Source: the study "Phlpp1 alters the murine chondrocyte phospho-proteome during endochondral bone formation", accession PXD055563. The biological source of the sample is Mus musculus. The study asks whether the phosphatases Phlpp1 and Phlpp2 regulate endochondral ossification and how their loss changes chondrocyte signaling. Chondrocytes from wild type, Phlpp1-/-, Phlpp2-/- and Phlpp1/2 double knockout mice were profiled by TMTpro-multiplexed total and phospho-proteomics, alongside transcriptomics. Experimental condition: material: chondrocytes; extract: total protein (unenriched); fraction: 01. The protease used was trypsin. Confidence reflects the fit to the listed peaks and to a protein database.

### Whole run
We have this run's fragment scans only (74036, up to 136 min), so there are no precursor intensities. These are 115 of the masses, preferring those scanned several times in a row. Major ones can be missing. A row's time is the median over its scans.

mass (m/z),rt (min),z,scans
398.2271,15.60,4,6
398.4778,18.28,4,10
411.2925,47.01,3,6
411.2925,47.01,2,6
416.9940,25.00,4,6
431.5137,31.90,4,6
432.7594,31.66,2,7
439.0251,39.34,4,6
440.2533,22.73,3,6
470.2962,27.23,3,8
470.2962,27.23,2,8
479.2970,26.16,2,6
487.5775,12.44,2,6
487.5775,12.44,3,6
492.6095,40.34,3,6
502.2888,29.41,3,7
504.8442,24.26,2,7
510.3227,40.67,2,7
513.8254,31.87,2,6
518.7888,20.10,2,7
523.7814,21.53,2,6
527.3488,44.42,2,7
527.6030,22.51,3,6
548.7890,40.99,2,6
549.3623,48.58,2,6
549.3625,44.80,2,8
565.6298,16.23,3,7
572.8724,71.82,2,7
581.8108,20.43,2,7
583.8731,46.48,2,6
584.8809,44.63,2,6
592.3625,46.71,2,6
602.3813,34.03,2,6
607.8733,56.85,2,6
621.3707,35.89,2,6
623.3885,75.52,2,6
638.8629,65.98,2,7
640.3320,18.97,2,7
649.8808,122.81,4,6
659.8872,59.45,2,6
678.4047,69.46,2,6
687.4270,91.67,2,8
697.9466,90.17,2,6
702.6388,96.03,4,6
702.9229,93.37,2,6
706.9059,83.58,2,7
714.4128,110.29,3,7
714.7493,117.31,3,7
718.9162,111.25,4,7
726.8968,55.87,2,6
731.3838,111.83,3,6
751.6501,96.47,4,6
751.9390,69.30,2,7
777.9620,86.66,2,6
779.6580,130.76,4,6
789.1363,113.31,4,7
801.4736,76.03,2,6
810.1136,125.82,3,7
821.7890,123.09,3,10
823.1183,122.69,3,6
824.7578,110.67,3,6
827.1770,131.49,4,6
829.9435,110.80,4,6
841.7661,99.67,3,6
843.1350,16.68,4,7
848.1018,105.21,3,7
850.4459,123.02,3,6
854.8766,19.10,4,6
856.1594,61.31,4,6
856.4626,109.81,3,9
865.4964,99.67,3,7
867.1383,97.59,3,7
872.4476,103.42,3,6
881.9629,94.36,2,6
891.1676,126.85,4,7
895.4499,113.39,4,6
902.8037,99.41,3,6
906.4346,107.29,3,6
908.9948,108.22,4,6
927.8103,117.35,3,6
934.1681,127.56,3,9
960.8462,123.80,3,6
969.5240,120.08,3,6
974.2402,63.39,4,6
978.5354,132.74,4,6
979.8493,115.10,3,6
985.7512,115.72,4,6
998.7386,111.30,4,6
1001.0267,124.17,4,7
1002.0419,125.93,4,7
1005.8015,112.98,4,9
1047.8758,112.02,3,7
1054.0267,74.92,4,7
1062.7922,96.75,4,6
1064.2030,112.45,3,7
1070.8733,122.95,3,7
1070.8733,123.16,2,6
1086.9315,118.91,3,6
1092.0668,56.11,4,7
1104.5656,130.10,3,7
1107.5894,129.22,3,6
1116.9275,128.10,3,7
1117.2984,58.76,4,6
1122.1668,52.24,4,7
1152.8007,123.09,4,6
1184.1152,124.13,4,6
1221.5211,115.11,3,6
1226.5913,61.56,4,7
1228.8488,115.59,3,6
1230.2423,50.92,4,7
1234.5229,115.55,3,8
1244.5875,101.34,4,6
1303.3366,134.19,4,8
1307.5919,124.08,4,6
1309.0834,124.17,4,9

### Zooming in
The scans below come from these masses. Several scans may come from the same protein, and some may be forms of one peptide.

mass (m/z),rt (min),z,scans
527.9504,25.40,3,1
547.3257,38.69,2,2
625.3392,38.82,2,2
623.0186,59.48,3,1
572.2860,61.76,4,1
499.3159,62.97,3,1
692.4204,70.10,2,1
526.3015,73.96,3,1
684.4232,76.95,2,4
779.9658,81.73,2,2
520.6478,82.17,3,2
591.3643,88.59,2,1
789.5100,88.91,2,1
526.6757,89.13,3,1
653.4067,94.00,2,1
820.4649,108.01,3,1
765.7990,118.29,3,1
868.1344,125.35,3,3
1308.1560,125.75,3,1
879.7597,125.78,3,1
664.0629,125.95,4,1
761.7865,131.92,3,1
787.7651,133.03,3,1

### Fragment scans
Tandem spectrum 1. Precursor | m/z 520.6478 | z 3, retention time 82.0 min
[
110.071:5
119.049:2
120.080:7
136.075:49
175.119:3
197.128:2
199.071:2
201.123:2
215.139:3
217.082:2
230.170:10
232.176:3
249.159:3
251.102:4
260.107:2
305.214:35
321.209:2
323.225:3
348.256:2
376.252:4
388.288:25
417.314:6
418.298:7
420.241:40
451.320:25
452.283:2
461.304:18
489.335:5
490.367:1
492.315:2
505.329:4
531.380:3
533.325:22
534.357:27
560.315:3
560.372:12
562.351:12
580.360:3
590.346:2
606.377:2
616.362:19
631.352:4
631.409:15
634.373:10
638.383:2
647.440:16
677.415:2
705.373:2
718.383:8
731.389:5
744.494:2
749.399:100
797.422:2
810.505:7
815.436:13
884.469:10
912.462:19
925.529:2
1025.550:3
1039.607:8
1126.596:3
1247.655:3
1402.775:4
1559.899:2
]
Annotated peaks: y1 +R = 175.119; y5 = 560.315; y6 +A = 631.352; y7 +S = 718.383; y8 +P = 815.436; b1 +(tmtpro)-A = 376.252; b2 +L = 489.335; b3 +A = 560.372; b4 +A = 631.409; b5 +L = 744.494; y8-H2O = 797.422; a1 = 348.256; intact tag = 305.214
Peptide: (tmtpro)-ALAALPSAGSLQR via the M+1 peak
Certainty: probable
Other possibilities: none

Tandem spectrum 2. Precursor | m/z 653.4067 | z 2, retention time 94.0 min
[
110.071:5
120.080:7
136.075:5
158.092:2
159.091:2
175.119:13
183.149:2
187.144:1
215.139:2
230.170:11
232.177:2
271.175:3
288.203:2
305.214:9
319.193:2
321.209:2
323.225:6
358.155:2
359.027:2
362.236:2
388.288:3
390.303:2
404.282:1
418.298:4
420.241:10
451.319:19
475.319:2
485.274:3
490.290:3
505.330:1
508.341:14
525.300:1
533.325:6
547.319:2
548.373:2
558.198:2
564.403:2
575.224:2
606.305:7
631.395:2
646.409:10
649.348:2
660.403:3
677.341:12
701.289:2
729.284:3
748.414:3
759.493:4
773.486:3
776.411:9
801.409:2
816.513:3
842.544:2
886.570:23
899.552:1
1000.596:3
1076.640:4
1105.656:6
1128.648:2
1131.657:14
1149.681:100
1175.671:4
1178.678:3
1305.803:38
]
Annotated peaks: y1 +R = 175.119; y2 +L = 288.203; y5 +GTT = 547.319; y6 +L = 660.403; y7 +L = 773.486; y8 +L = 886.570; b1 +(tmtpro)-D = 420.241; b2 +L = 533.325; b3 +L = 646.409; b4 +L = 759.493; b5 +G = 816.513; y1-NH3 = 158.092; y2-NH3 = 271.175; b6-H2O = 899.552; b7-H2O = 1000.596; a2 = 505.330; parent = 1305.803; intact tag = 305.214
Peptide: (tmtpro)-DLLLGTTLR
Certainty: confident
Other possibilities: none

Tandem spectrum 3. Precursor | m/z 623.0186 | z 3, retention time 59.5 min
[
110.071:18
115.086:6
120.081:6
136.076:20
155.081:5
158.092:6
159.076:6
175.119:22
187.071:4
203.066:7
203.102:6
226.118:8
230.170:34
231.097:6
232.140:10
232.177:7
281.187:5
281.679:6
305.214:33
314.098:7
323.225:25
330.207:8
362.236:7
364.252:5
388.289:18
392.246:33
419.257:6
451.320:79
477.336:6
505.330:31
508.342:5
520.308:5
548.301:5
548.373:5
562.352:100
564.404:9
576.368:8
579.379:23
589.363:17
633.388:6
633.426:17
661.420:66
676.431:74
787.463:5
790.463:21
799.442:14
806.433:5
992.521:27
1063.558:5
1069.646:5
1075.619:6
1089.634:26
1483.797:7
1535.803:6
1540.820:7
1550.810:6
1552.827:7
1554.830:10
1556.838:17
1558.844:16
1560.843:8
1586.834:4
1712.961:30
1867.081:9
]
Annotated peaks: y1 +K(tmtpro) = 451.320; y2 +Q = 579.379; y3 +P = 676.431; b1 +(tmtpro)-S = 392.246; b2 +L = 505.330; b3 +G = 562.352; b4 +V = 661.420; b5 +E = 790.463; b7 +SD = 992.521; b8 +A = 1063.558; y2-NH3²⁺ = 281.679; y3-NH3²⁺ = 330.207; y4-NH3 = 787.463; a1 = 364.252; a2 = 477.336; a4 = 633.426; int. DA-CO = 159.076; int. DA = 187.071; int. SD = 203.066; int. QP = 226.118; intact tag = 305.214
Peptide: (tmtpro)-SLGVESDAQPQK(tmtpro)
Certainty: confident
Other possibilities: none

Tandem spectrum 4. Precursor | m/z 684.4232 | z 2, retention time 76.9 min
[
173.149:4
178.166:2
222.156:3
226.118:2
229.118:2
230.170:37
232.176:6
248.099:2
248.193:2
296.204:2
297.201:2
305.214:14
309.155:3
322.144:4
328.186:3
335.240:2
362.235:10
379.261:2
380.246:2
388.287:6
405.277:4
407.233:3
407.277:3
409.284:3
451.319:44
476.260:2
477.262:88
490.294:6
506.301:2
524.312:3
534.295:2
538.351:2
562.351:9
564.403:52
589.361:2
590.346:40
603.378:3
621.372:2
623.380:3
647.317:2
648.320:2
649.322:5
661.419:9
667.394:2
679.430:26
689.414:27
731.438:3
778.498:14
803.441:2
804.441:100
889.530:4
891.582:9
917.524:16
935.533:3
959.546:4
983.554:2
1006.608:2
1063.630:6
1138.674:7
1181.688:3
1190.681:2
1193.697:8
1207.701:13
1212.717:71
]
Annotated peaks: y1 +K(tmtpro) = 451.319; y2 +I = 564.403; y3 +D = 679.430; y4 +V = 778.498; y5 +I = 891.582; y6 +D = 1006.608; b1 +(tmtpro)-G = 362.235; b2 +D = 477.262; b3 +I = 590.346; b4 +V = 689.414; b5 +D = 804.441; b6 +I = 917.524; y3-H2O = 661.419; a3 = 562.351; a6 = 889.530; int. DI = 229.118; int. DIV = 328.186; intact tag = 305.214
Peptide: (tmtpro)-GDIVDIK(tmtpro)
Certainty: confident
Other possibilities: none

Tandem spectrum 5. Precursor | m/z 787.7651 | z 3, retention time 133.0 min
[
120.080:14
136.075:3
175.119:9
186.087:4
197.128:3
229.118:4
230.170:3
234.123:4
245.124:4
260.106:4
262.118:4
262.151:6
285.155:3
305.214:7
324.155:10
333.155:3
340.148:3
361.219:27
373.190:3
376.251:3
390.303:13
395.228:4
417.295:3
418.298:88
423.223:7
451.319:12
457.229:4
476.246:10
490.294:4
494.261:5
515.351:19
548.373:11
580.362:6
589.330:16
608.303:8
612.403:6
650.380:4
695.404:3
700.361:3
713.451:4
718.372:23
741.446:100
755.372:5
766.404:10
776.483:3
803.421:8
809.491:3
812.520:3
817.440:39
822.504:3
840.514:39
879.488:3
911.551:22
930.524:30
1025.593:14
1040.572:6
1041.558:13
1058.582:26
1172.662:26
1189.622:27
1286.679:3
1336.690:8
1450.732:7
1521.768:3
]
Annotated peaks: y1 +R = 175.119; y2 +S = 262.151; y3 +V = 361.219; y4 +D = 476.246; y5 +L = 589.330; y6 +E = 718.372; y7 +V = 817.440; y8 +L = 930.524; y9 +Q = 1058.582; y10 +M = 1189.622; y11 +F = 1336.690; y12 +N = 1450.732; y13 +A = 1521.768; b1 +(tmtpro)-L = 418.298; b2 +P = 515.351; b3 +P = 612.403; b4 +E = 741.446; b5 +V = 840.514; b6 +A = 911.551; b7 +N = 1025.593; b8 +F = 1172.662; y2-NH3 = 245.124; y6-H2O = 700.361; y9-H2O = 1040.572; y9-NH3 = 1041.558; b5-H2O = 822.504; b9-NH3 = 1286.679; a1 = 390.303; a4 = 713.451; a5 = 812.520; int. AN = 186.087; int. EV = 229.118; int. NF-CO = 234.123; int. MQ = 260.106; int. NF = 262.118; int. VAN = 285.155; int. PPE = 324.155; int. ANF = 333.155; int. MQL = 373.190; int. PPEV = 423.223; int. VELD = 457.229; int. PPEVA = 494.261; int. PPEVAN = 608.303; imm F = 120.080; intact tag = 305.214
Peptide: (tmtpro)-LPPEVANFMQLVELDVSR
Certainty: confident
Other possibilities: none

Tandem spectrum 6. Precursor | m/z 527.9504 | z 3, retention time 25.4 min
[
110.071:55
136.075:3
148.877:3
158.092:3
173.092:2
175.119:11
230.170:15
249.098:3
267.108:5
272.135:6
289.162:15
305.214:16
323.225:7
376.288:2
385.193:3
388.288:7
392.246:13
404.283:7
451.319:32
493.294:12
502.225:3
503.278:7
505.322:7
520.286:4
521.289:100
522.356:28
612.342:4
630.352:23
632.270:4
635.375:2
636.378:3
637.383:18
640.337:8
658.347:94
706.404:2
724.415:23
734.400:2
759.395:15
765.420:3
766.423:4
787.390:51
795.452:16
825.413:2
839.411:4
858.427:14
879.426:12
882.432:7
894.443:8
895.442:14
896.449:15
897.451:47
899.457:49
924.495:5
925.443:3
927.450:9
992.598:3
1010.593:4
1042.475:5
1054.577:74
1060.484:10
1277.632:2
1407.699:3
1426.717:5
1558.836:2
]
Annotated peaks: y1 +K(tmtpro) = 451.319; y2 +A = 522.356; y3 +D = 637.383; y4 +S = 724.415; y5 +A = 795.452; y6 +E = 924.495; b1 +(tmtpro)-S = 392.246; b2 +E = 521.289; b3 +H = 658.347; b4 +E = 787.390; b5 +A = 858.427; b7 +SD = 1060.484; y4-H2O = 706.404; b2-H2O = 503.278; b3-H2O = 640.337; b4-H2O²⁺ = 385.193; b6-H2O = 927.450; b7-H2O = 1042.475; a2 = 493.294; a3 = 630.352; a4 = 759.395; int. EH-H2O = 249.098; int. EH = 267.108; imm H = 110.071; intact tag = 305.214
Peptide: (tmtpro)-SEHEASDAK(tmtpro)
Certainty: confident
Other possibilities: none

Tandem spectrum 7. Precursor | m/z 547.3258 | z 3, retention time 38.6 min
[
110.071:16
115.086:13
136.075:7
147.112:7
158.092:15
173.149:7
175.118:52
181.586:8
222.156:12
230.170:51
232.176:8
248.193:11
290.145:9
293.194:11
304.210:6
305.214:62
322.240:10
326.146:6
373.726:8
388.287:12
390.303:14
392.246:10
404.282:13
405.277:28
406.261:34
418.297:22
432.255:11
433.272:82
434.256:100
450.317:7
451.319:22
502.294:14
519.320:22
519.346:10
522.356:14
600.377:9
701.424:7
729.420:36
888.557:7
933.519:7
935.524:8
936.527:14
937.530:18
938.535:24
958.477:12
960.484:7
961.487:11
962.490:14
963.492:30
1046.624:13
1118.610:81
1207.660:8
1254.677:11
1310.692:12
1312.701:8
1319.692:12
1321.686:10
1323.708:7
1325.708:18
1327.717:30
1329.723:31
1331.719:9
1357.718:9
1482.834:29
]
Annotated peaks: y1 +K(tmtpro) = 451.319; y2 +A = 522.356; b1 +(tmtpro)-V = 404.282; b4²⁺ +RGE = 373.726; b7²⁺ +VAS = 502.294; b8 +D = 1118.610; b3-NH3 = 600.377; b4-NH3 = 729.420; intact tag = 305.214
Peptide: (tmtpro)-VRGEVASDAK(tmtpro)
Certainty: confident
Other possibilities: none

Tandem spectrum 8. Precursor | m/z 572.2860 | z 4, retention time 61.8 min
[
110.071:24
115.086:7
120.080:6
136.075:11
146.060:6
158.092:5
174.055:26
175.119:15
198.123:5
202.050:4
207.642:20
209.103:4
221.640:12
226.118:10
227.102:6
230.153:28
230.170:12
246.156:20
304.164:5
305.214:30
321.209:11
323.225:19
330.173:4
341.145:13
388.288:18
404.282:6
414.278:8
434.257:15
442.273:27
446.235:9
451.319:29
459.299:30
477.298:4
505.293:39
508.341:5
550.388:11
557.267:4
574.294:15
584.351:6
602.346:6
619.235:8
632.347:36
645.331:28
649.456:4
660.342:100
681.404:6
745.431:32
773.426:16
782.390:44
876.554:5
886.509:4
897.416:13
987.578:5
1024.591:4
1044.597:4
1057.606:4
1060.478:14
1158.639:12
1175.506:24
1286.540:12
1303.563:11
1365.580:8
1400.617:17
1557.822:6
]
Annotated peaks: y1 +R = 175.119; y2 +A = 246.156; y4 +AE = 446.235; y5 +Q = 574.294; y6 +A = 645.331; y7 +H = 782.390; y8 +D = 897.416; y9 +Y = 1060.478; y10 +D = 1175.506; y11 +Q = 1303.563; y12 +P = 1400.617; b1 +(tmtpro)-H = 442.273; b1²⁺ = 221.640; b2 +W(diox) = 660.342; b3 +I = 773.426; b4 +L = 886.509; y1-NH3 = 158.092; y5-NH3 = 557.267; y11-NH3 = 1286.540; a1 = 414.278; a2 = 632.347; a3 = 745.431; int. PQ-CO = 198.123; int. HA = 209.103; int. PQ = 226.118; int. PQD = 341.145; int. PQDYD = 619.235; imm H = 110.071; imm Y = 136.075; intact tag = 305.214
Peptide: (tmtpro)-HW(diox)ILPQDYDHAQAEAR
Certainty: probable
Other possibilities: none

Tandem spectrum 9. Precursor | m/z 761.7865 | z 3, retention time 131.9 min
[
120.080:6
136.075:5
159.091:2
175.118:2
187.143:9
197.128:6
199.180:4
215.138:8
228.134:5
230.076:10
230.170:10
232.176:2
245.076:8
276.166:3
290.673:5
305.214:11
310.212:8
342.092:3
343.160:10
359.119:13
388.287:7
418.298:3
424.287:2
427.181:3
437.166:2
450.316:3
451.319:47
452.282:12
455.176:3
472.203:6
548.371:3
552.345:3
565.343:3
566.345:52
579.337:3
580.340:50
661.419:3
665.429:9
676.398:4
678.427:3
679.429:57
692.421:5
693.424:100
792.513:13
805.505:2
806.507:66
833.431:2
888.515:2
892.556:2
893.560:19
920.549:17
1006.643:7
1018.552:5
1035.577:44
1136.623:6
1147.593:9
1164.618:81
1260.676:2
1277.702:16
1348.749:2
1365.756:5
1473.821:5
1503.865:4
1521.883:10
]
Annotated peaks: y1 +K(tmtpro) = 451.319; y2 +D = 566.345; y3 +L = 679.429; y4 +I = 792.513; y5 +T = 893.560; y6 +I = 1006.643; b1 +(tmtpro)-F = 452.282; b2 +Q = 580.340; b3 +I = 693.424; b4 +L = 806.507; b5 +N = 920.549; b6 +D = 1035.577; b7 +E = 1164.618; b8 +I = 1277.702; y3-H2O = 661.419; b3-NH3 = 676.398; b6-NH3 = 1018.552; b7-NH3 = 1147.593; b8-NH3 = 1260.676; b10-H2O = 1473.821; a1 = 424.287; a2 = 552.345; a3 = 665.429; a5 = 892.556; a7 = 1136.623; int. IT-CO = 187.143; int. IT-H2O = 197.128; int. IT = 215.138; int. LN = 228.134; int. ND = 230.076; int. DE = 245.076; int. LND = 343.160; int. NDE = 359.119; int. LNDE = 472.203; imm F = 120.080; intact tag = 305.214
Peptide: (tmtpro)-FQILNDEIITILDK(tmtpro)
Certainty: confident
Other possibilities: none

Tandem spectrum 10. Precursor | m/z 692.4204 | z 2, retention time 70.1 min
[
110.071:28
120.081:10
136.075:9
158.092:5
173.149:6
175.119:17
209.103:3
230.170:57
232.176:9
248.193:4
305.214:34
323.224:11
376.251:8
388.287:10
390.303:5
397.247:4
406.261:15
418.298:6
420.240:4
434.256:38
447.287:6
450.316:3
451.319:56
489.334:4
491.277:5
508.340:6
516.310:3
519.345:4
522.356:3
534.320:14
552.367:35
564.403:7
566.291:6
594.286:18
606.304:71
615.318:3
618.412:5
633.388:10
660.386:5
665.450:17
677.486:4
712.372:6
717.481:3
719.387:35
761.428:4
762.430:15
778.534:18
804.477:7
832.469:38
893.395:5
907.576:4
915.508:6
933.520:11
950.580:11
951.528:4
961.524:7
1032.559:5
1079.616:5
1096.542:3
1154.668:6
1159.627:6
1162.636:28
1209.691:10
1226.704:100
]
Annotated peaks: y1 +K(tmtpro) = 451.319; y2 +T = 552.367; y3 +L = 665.450; y4 +L = 778.534; y5²⁺ +D = 447.287; y6 +G = 950.580; b1 +(tmtpro)-E = 434.256; b2 +G = 491.277; b3 +D = 606.304; b4 +L = 719.387; b5 +L = 832.469; b6 +T = 933.520; b6-H2O = 915.508; a1 = 406.261; a5 = 804.477; intact tag = 305.214
Peptide: (tmtpro)-EGDLLTK(tmtpro)
Certainty: confident
Other possibilities: none

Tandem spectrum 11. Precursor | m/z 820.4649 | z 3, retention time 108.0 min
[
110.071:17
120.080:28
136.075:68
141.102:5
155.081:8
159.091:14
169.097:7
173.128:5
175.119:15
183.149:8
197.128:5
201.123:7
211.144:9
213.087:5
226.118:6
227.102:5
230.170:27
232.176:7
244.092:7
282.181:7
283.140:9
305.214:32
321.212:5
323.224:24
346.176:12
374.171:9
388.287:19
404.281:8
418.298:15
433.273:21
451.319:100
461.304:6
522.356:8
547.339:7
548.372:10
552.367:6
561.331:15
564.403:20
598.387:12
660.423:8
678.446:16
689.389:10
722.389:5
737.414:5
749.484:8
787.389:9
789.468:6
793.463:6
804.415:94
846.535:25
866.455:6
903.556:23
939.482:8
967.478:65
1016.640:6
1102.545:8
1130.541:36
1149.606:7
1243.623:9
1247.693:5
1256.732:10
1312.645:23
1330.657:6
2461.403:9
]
Annotated peaks: y1 +K(tmtpro) = 451.319; y2 +I = 564.403; y3 +N = 678.446; y4 +A = 749.484; y5 +P = 846.535; y6 +G = 903.556; y7 +L = 1016.640; b1 +(tmtpro)-Q = 433.273; b2 +Q = 561.331; b3 +Q = 689.389; b4 +D = 804.415; b5 +Y = 967.478; b6 +Y = 1130.541; b7 +L = 1243.623; b8 +S = 1330.657; b4-NH3 = 787.389; b8-H2O = 1312.645; a5 = 939.482; a6 = 1102.545; int. PA-CO = 141.102; int. GP = 155.081; int. PA = 169.097; int. LS-CO = 173.128; int. LS = 201.123; int. GPA = 226.118; int. QD = 244.092; int. PAN = 283.140; imm Y = 136.075; intact tag = 305.214
Peptide: (tmtpro)-QQQDYYLSILGPANIK(tmtpro)
Certainty: confident
Other possibilities: none

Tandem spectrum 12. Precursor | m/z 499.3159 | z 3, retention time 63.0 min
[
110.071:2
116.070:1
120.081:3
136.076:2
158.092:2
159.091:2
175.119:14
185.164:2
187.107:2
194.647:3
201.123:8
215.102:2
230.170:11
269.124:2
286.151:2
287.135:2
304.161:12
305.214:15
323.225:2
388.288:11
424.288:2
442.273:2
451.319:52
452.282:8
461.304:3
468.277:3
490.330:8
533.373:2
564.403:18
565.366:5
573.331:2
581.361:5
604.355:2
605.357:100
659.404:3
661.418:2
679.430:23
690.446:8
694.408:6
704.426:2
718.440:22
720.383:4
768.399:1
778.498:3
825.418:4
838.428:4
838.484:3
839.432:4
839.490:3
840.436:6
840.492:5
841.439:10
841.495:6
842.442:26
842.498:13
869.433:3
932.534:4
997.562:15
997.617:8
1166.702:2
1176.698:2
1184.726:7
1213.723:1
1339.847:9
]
Against scan 4, the neutral mass is about 128.09 Da heavier. Recurring here: that scan's y1, y2, y3 and y4. Shifted by that mass: that scan's b1 to 490.330 (b2 here), b2 to 605.357 (b3 here), b3 to 718.440 (b4 here), b5 to 932.534 (b6 here).
Annotated peaks: y1 +K(tmtpro) = 451.319; y2 +I = 564.403; y3 +D = 679.430; y4 +V = 778.498; b2 +K(tmtpro)G = 490.330; b3 +D = 605.357; b4 +I = 718.440; b6 +VD = 932.534; y3-H2O = 661.418; a4 = 690.446; int. VD-CO = 187.107; int. VD = 215.102; intact tag = 305.214
Peptide: K(tmtpro)GDIVDIK(tmtpro)
Certainty: probable
Other possibilities: none

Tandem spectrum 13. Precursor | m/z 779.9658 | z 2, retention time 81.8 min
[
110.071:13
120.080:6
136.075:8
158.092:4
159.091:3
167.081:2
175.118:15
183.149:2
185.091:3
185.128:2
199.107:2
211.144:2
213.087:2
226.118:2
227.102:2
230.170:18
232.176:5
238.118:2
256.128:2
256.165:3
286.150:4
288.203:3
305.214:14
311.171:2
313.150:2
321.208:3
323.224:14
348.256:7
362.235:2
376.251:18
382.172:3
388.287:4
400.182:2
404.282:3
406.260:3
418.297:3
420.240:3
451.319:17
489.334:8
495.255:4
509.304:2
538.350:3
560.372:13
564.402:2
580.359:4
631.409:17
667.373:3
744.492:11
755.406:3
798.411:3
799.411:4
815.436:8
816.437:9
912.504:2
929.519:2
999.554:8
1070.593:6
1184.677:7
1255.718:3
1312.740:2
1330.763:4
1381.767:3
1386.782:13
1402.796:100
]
Annotated peaks: y1 +R = 175.118; y8 = 815.436; y10 +AL = 999.554; y11 +A = 1070.593; b1 +(tmtpro)-A = 376.251; b2 +L = 489.334; b3 +A = 560.372; b4 +A = 631.409; b5 +L = 744.492; y1-NH3 = 158.092; y2-NH3 = 286.150; y8-NH3 = 798.411; a1 = 348.256; int. PSA-H2O = 238.118; int. PSA = 256.128; int. LAA = 256.165; int. PSAG = 313.150; int. PSAGS = 400.182; intact tag = 305.214; y8 13C = 816.437
Peptide: (tmtpro)-ALAALPSAGSLQR
Certainty: confident
Other possibilities: none

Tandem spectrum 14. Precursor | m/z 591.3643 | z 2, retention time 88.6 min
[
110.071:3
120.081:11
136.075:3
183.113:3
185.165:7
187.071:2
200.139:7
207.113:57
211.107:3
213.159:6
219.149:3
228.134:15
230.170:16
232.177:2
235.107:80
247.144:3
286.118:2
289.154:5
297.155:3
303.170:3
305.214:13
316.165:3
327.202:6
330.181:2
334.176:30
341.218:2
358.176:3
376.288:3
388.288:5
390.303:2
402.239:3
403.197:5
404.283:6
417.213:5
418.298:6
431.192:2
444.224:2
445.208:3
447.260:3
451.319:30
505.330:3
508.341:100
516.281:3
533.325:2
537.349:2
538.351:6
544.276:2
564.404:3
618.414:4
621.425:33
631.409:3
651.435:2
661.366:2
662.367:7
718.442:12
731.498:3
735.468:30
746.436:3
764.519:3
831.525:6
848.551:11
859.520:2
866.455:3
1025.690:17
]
Annotated peaks: y1 +K(tmtpro) = 451.319; y2 +G = 508.341; y3 +L = 621.425; y4 +N = 735.468; y5 +L = 848.551; b2 +SF = 235.107; b3 +V = 334.176; b4 +L = 447.260; y4-NH3 = 718.442; y5-NH3 = 831.525; b3-H2O = 316.165; b5-NH3 = 544.276; a2 = 207.113; int. VL-CO = 185.165; int. LN-CO = 200.139; int. VL = 213.159; int. FV-CO = 219.149; int. LN = 228.134; int. FV = 247.144; int. VLN = 327.202; int. LNL = 341.218; imm F = 120.081; intact tag = 305.214
Peptide: SFVLNLGK(tmtpro)
Certainty: confident
Other possibilities: none

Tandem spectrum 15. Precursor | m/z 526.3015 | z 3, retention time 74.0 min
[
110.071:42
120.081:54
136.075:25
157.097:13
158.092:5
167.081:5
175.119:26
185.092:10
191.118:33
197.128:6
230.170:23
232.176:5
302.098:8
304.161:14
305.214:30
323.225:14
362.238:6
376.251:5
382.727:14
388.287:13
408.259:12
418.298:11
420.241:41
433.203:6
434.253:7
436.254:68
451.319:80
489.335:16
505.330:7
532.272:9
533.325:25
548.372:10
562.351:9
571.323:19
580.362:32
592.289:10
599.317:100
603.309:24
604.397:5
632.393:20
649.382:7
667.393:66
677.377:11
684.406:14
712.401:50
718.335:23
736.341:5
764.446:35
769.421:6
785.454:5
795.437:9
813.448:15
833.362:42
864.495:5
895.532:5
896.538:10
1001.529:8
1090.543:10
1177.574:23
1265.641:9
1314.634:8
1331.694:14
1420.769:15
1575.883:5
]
Annotated peaks: y1 +K(tmtpro) = 451.319; y2 +E = 580.362; y3 +S = 667.393; y4 +P = 764.446; y4²⁺ = 382.727; y7²⁺ +YLT = 571.323; b1 +(tmtpro)-M = 436.254; b2 +Y = 599.317; b3 +L = 712.401; b4 +T = 813.448; y2-H2O = 562.351; y3-H2O = 649.382; b4-H2O = 795.437; a1 = 408.259; a3 = 684.406; a4 = 785.454; int. PS-CO = 157.097; int. PS-H2O = 167.081; int. PS = 185.092; imm Y = 136.075; intact tag = 305.214
Peptide: (tmtpro)-MYLTPSEK(tmtpro)
Certainty: confident
Other possibilities: none

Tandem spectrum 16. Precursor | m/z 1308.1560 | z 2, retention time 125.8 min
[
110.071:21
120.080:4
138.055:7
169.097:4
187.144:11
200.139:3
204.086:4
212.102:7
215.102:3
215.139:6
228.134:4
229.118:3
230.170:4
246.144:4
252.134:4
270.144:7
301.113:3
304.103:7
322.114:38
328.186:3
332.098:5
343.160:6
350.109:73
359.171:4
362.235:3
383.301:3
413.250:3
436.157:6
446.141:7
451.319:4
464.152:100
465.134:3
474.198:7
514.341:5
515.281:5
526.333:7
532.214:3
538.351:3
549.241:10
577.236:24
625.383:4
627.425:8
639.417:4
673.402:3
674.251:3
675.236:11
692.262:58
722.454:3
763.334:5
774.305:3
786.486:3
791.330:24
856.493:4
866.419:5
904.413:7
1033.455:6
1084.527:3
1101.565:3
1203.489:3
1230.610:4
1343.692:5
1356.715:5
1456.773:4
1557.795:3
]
Annotated peaks: y1 +K(tmtpro) = 451.319; y2 +S = 538.351; y3 +S = 625.383; b1 +(tmtpro)-G = 362.235; b5 = 866.419; b7 +AF = 1084.527; imm F = 120.080
Peptide: (tmtpro)-GPEYDAFLDEFMEAASSK(tmtpro)
Certainty: possible
Other possibilities: (tmtpro)-NQEADLRASRHMAAVGGQDER [unlikely]
More than one sequence is compatible with the scan.

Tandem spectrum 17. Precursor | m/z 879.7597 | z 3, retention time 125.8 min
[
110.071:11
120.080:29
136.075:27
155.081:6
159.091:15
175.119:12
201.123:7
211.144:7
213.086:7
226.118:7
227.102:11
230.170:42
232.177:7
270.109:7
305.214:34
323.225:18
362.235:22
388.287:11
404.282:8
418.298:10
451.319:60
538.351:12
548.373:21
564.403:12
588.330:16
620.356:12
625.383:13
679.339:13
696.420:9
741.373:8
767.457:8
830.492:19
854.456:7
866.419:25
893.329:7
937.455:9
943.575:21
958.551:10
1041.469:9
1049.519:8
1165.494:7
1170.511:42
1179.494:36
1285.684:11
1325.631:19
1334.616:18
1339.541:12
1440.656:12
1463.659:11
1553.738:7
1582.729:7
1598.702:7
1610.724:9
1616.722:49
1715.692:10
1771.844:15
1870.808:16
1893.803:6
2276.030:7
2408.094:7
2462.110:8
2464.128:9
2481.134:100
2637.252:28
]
Annotated peaks: y1 +K(tmtpro) = 451.319; y2 +S = 538.351; y3 +S = 625.383; y4 +A = 696.420; y5 +A = 767.457; y7 +ME(na) = 1049.519; y9 +EF = 1325.631; y10 +D = 1440.656; y11 +L = 1553.738; y13 +AF = 1771.844; y17 = 2276.030; b1 +(tmtpro)-G = 362.235; b3 +PE = 588.330; b5 +YD = 866.419; b6 +A = 937.455; b13 = 1870.808; parent = 2637.252; imm F = 120.080; imm Y = 136.075; intact tag = 305.214
Peptide: (tmtpro)-GPEYDAFLDEFMEAASSK(tmtpro) with a sodium ion in place of a proton (+21.982 Da); the site is not settled
Certainty: probable
Other possibilities: none

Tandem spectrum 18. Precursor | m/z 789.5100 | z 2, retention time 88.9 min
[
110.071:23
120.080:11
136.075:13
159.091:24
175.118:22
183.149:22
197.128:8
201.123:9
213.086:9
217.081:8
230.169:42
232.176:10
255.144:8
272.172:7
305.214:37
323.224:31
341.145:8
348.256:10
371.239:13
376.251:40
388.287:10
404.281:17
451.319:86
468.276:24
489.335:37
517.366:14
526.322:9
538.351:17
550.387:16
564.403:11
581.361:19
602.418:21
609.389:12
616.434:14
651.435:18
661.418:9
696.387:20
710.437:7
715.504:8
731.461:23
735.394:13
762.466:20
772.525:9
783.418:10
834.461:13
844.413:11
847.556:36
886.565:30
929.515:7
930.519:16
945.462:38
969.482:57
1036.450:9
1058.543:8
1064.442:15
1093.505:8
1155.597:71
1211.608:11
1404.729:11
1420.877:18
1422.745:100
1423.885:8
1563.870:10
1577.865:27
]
Annotated peaks: y1 +K(tmtpro) = 451.319; y2 +V = 550.387; y3 +T = 651.435; y5 +PV = 847.556; b1 +(tmtpro)-A = 376.251; b2 +I = 489.335; b3 +L = 602.418; b4 +E = 731.461; a1 = 348.256; intact tag = 305.214
Peptide: (tmtpro)-AILEPVTVK(tmtpro)
Certainty: confident
Other possibilities: none

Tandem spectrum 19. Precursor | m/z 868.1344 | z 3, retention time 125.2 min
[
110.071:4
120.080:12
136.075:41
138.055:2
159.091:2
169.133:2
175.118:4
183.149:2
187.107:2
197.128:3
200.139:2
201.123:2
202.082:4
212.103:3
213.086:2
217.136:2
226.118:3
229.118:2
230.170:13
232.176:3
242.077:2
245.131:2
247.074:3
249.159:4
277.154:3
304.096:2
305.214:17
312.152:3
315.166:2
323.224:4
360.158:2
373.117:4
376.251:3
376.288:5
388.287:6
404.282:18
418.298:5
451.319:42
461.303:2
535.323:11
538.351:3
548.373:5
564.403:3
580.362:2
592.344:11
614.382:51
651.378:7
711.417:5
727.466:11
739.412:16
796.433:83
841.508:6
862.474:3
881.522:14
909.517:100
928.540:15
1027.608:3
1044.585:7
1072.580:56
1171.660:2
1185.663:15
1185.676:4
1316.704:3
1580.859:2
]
Annotated peaks: y1 +K(tmtpro) = 451.319; y2 +Y = 614.382; y3 +I = 727.466; y4 +N = 841.508; y5 +S = 928.540; y6 +V = 1027.608; y8 +GS = 1171.660; b1 +(tmtpro)-V = 404.282; b2 +M = 535.323; b3 +G = 592.344; b4 +F = 739.412; b5 +G = 796.433; b6 +L = 909.517; b7 +Y = 1072.580; b8 +L = 1185.663; b9 +M = 1316.704; a1 = 376.288; a4 = 711.417; a6 = 881.522; a7 = 1044.585; int. SV = 187.107; int. SN = 202.082; int. LM-CO = 217.136; int. LM = 245.131; int. MD = 247.074; int. LY-CO = 249.159; int. LY = 277.154; int. MDG = 304.096; int. SNI = 315.166; int. LMD = 360.158; imm F = 120.080; imm Y = 136.075; intact tag = 305.214
Peptide: (tmtpro)-VMGFGLYLMDGSVSNIYK(tmtpro)
Certainty: confident
Other possibilities: none

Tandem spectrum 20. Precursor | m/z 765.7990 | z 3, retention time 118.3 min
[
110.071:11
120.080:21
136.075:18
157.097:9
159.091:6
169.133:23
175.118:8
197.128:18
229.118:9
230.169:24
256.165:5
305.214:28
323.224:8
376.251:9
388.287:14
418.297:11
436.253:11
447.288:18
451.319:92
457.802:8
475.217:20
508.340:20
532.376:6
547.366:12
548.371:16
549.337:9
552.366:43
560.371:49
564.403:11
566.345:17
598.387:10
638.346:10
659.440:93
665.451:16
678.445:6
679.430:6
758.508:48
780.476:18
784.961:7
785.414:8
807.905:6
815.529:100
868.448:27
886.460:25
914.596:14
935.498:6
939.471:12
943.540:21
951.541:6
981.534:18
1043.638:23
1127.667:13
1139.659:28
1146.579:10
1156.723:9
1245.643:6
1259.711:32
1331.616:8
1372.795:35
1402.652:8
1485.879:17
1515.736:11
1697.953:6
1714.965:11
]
Annotated peaks: y1 +K(tmtpro) = 451.319; y2 +T = 552.366; y3 +I = 665.451; y4 +D = 780.476; y5 +Y = 943.540; y7 +PV = 1139.659; b1 +(tmtpro)-A = 376.251; b2 +A = 447.288; b3 +I = 560.371; b4 +V = 659.440; b5 +V = 758.508; b6 +G = 815.529; b7 +V = 914.596; b8 +E = 1043.638; b9 +L = 1156.723; a3 = 532.376; int. VG = 157.097; int. PV-CO = 169.133; int. PV = 197.128; int. VE = 229.118; int. VVG = 256.165; int. PVYD = 475.217; imm Y = 136.075; intact tag = 305.214
Peptide: (tmtpro)-AAIVVGVELPVYDITK(tmtpro)
Certainty: confident
Other possibilities: none

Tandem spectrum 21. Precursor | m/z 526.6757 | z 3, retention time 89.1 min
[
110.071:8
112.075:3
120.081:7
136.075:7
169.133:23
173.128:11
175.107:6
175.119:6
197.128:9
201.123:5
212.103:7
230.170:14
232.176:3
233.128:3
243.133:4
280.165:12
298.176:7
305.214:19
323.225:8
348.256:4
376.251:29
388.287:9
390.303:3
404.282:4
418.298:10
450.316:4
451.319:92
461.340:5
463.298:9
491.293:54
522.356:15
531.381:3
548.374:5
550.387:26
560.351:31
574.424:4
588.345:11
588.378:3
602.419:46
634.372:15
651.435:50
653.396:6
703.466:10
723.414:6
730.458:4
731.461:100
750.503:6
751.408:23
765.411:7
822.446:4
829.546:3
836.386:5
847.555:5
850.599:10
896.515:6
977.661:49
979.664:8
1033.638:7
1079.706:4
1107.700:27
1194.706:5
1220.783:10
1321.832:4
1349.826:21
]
Same neutral mass as scan 18, at another charge and at about the same time. Shared peaks include scan 18's b1, b3, b4, y1, y2, y3 and y5.
Annotated peaks: y1 +K(tmtpro) = 451.319; y2 +V = 550.387; y3 +T = 651.435; y4 +V = 750.503; y5 +P = 847.555; b1 +(tmtpro)-A = 376.251; b3 +IL = 602.419; b4 +E = 731.461; y5-H2O = 829.546; a1 = 348.256; a2 = 461.340; a3 = 574.424; a4 = 703.466; int. PV-CO = 169.133; int. VT-CO = 173.128; int. PV = 197.128; int. VT = 201.123; int. LE = 243.133; int. PVT-H2O = 280.165; int. PVT = 298.176; intact tag = 305.214
Peptide: (tmtpro)-AILEPVTVK(tmtpro)
Certainty: confident
Other possibilities: none

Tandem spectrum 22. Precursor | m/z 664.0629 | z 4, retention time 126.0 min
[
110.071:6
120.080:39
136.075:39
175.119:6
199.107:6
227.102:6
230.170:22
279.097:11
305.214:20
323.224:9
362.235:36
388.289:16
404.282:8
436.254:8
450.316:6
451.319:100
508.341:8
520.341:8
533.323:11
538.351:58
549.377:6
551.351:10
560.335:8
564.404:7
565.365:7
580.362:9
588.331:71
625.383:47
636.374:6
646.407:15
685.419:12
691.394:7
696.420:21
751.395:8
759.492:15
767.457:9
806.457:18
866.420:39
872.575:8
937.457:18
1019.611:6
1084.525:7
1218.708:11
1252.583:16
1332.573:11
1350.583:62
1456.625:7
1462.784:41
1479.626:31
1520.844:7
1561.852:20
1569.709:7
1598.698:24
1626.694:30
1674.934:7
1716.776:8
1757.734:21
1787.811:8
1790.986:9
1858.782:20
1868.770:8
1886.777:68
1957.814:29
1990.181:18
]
Compared with scan 17, this peptide measures about 15.97 Da heavier. Shared peaks include scan 17's b3, b5, b6, y1, y2, y3, y4 and y5. Moved by the same mass: scan 17's b13 to 1886.777, y10 to 1456.625, y11 to 1569.709, y13 to 1787.811.
Annotated peaks: y1 +K(tmtpro) = 451.319; y2 +S = 538.351; y3 +S = 625.383; y4 +A = 696.420; y5 +A = 767.457; y10 = 1456.625; y11 +L = 1569.709; y12 +F = 1716.776; y13 +A = 1787.811; b1 +(tmtpro)-G = 362.235; b3 +PE = 588.331; b4 +Y = 751.395; b5 +D = 866.420; b6 +A = 937.457; b7 +F = 1084.525; b9 +LD(ca) = 1350.583; b10 +E = 1479.626; b11 +F = 1626.694; b12 +M = 1757.734; b13 +E = 1886.777; b14 +A = 1957.814; y2-H2O = 520.341; b9-H2O = 1332.573; b13-H2O = 1868.770; a3 = 560.335; a11 = 1598.698; a13 = 1858.782; int. PE-CO = 199.107; int. PE = 227.102; int. YD = 279.097; imm F = 120.080; imm Y = 136.075; intact tag = 305.214
Peptide: (tmtpro)-GPEYDAFLDEFMEAASSK(tmtpro), carrying a calcium ion in place of two protons (+37.947 Da) at an undetermined site
Certainty: probable
Other possibilities: none

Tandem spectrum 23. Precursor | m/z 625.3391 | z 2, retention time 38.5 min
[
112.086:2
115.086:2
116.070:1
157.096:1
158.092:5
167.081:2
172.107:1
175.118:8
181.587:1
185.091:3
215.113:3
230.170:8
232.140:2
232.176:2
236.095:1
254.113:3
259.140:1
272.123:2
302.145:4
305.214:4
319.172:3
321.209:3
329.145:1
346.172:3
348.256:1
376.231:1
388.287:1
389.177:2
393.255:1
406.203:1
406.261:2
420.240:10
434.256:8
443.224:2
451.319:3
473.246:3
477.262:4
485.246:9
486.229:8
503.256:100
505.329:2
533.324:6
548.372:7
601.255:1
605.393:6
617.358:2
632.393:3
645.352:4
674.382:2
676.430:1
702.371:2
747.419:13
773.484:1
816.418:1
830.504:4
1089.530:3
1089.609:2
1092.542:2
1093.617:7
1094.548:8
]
Annotated peaks: y1 +R = 175.118; y2 +G = 232.140; y3 +S = 319.172; y4 +S = 406.203; y5 +P = 503.256; y8 +VVD = 816.418; b1 +(tmtpro)-E = 434.256; b2 +V = 533.324; b3 +V = 632.393; b4 +D = 747.419; y1-NH3 = 158.092; y2-NH3 = 215.113; y3-NH3 = 302.145; y4-NH3 = 389.177; y5-H2O = 485.246; y5-NH3 = 486.229; y6-NH3 = 601.255; a1 = 406.261; a2 = 505.329; int. PS-CO = 157.096; int. PS-H2O = 167.081; int. PS = 185.091; int. PSS-H2O = 254.113; int. PSS = 272.123; int. PSSG = 329.145; imm R-NH3 = 112.086; intact tag = 305.214
Peptide: (tmtpro)-EVVDPSSGR
Certainty: confident
Other possibilities: none
Looks chimeric with: (tmtpro)-DGPAGPK(tmtpro) (2+, m/z 625.37): y1 = 451.319; b2 = 477.262; y2 = 548.372; y3 = 605.393; b4 = 645.352; y4 = 676.430; b5 = 702.371; y5 = 773.484; y6 = 830.504

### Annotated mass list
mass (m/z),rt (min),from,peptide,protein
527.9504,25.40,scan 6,(tmtpro)-SEHEASDAK(tmtpro),Usp8
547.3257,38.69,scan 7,(tmtpro)-VRGEVASDAK(tmtpro),Lgals1
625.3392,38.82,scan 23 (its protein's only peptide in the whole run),(tmtpro)-EVVDPSSGR,Washc1 (rests on one peptide)
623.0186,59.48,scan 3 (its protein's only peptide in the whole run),(tmtpro)-SLGVESDAQPQK(tmtpro),Ston1 (rests on one peptide)
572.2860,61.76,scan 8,(tmtpro)-HW(diox)ILPQDYDHAQAEAR,Rcn1
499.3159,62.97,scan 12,K(tmtpro)GDIVDIK(tmtpro),Rpl21
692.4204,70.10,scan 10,(tmtpro)-EGDLLTK(tmtpro),Cyfip1 (or a close relative)
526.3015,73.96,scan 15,(tmtpro)-MYLTPSEK(tmtpro),Cyfip1 (or a close relative)
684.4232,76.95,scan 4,(tmtpro)-GDIVDIK(tmtpro),Rpl21
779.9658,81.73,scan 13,(tmtpro)-ALAALPSAGSLQR,Scrib
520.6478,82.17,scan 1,(tmtpro)-ALAALPSAGSLQR via the M+1 peak,Scrib
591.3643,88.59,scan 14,SFVLNLGK(tmtpro),Lgals1
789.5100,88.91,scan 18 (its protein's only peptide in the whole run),(tmtpro)-AILEPVTVK(tmtpro),Rel (rests on one peptide)
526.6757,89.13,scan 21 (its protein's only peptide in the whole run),(tmtpro)-AILEPVTVK(tmtpro),Rel (rests on one peptide)
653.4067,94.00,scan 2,(tmtpro)-DLLLGTTLR,Usp8
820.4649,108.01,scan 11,(tmtpro)-QQQDYYLSILGPANIK(tmtpro),Usp8
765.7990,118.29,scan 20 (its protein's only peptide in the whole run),(tmtpro)-AAIVVGVELPVYDITK(tmtpro),Slc25a30 (or a close relative) (rests on one peptide)
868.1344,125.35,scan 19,(tmtpro)-VMGFGLYLMDGSVSNIYK(tmtpro),Cyfip1
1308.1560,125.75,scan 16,(tmtpro)-GPEYDAFLDEFMEAASSK(tmtpro) (only a guess),"Me1, if the peptide is right"
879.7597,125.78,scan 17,"(tmtpro)-GPEYDAFLDEFMEAASSK(tmtpro) and a sodium ion in place of a proton (+21.982 Da), position not fixed by the fragments",Me1
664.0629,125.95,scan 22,(tmtpro)-GPEYDAFLDEFMEAASSK(tmtpro) with a calcium ion in place of two protons (+37.947 Da); the site is not settled,Me1
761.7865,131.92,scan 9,(tmtpro)-FQILNDEIITILDK(tmtpro),Cyfip1
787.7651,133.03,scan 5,(tmtpro)-LPPEVANFMQLVELDVSR,Scrib

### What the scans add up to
- Scans 1, 5 and 13: 2 peptides of Protein scribble homolog (Scrib, Q80U72). These scans cover residues 74-91 and 1256-1268 of its 1665 residues.
- Scans 2, 6 and 11: 3 peptides of Ubiquitin carboxyl-terminal hydrolase 8 (Usp8, Q80U87). These scans cover residues 81-96, 267-275 and 551-559 of its 1080 residues.
- Scans 4 and 12: 2 peptides of Large ribosomal subunit protein eL21 (Rpl21, O09167). These scans cover residues 36-43 of its 160 residues.
- Scans 7 and 14: 2 peptides of Galectin-1 (Lgals1, P16045). These scans cover residues 20-37 of its 135 residues.
- Scans 9, 10, 15 and 19: 4 peptides of Cytoplasmic FMR1-interacting protein 1 (Cyfip1, Q7TMB8). These scans cover residues 253-260, 266-283, 1077-1083 and 1211-1224 of its 1253 residues. 2 of the peptides could also come from a close relative.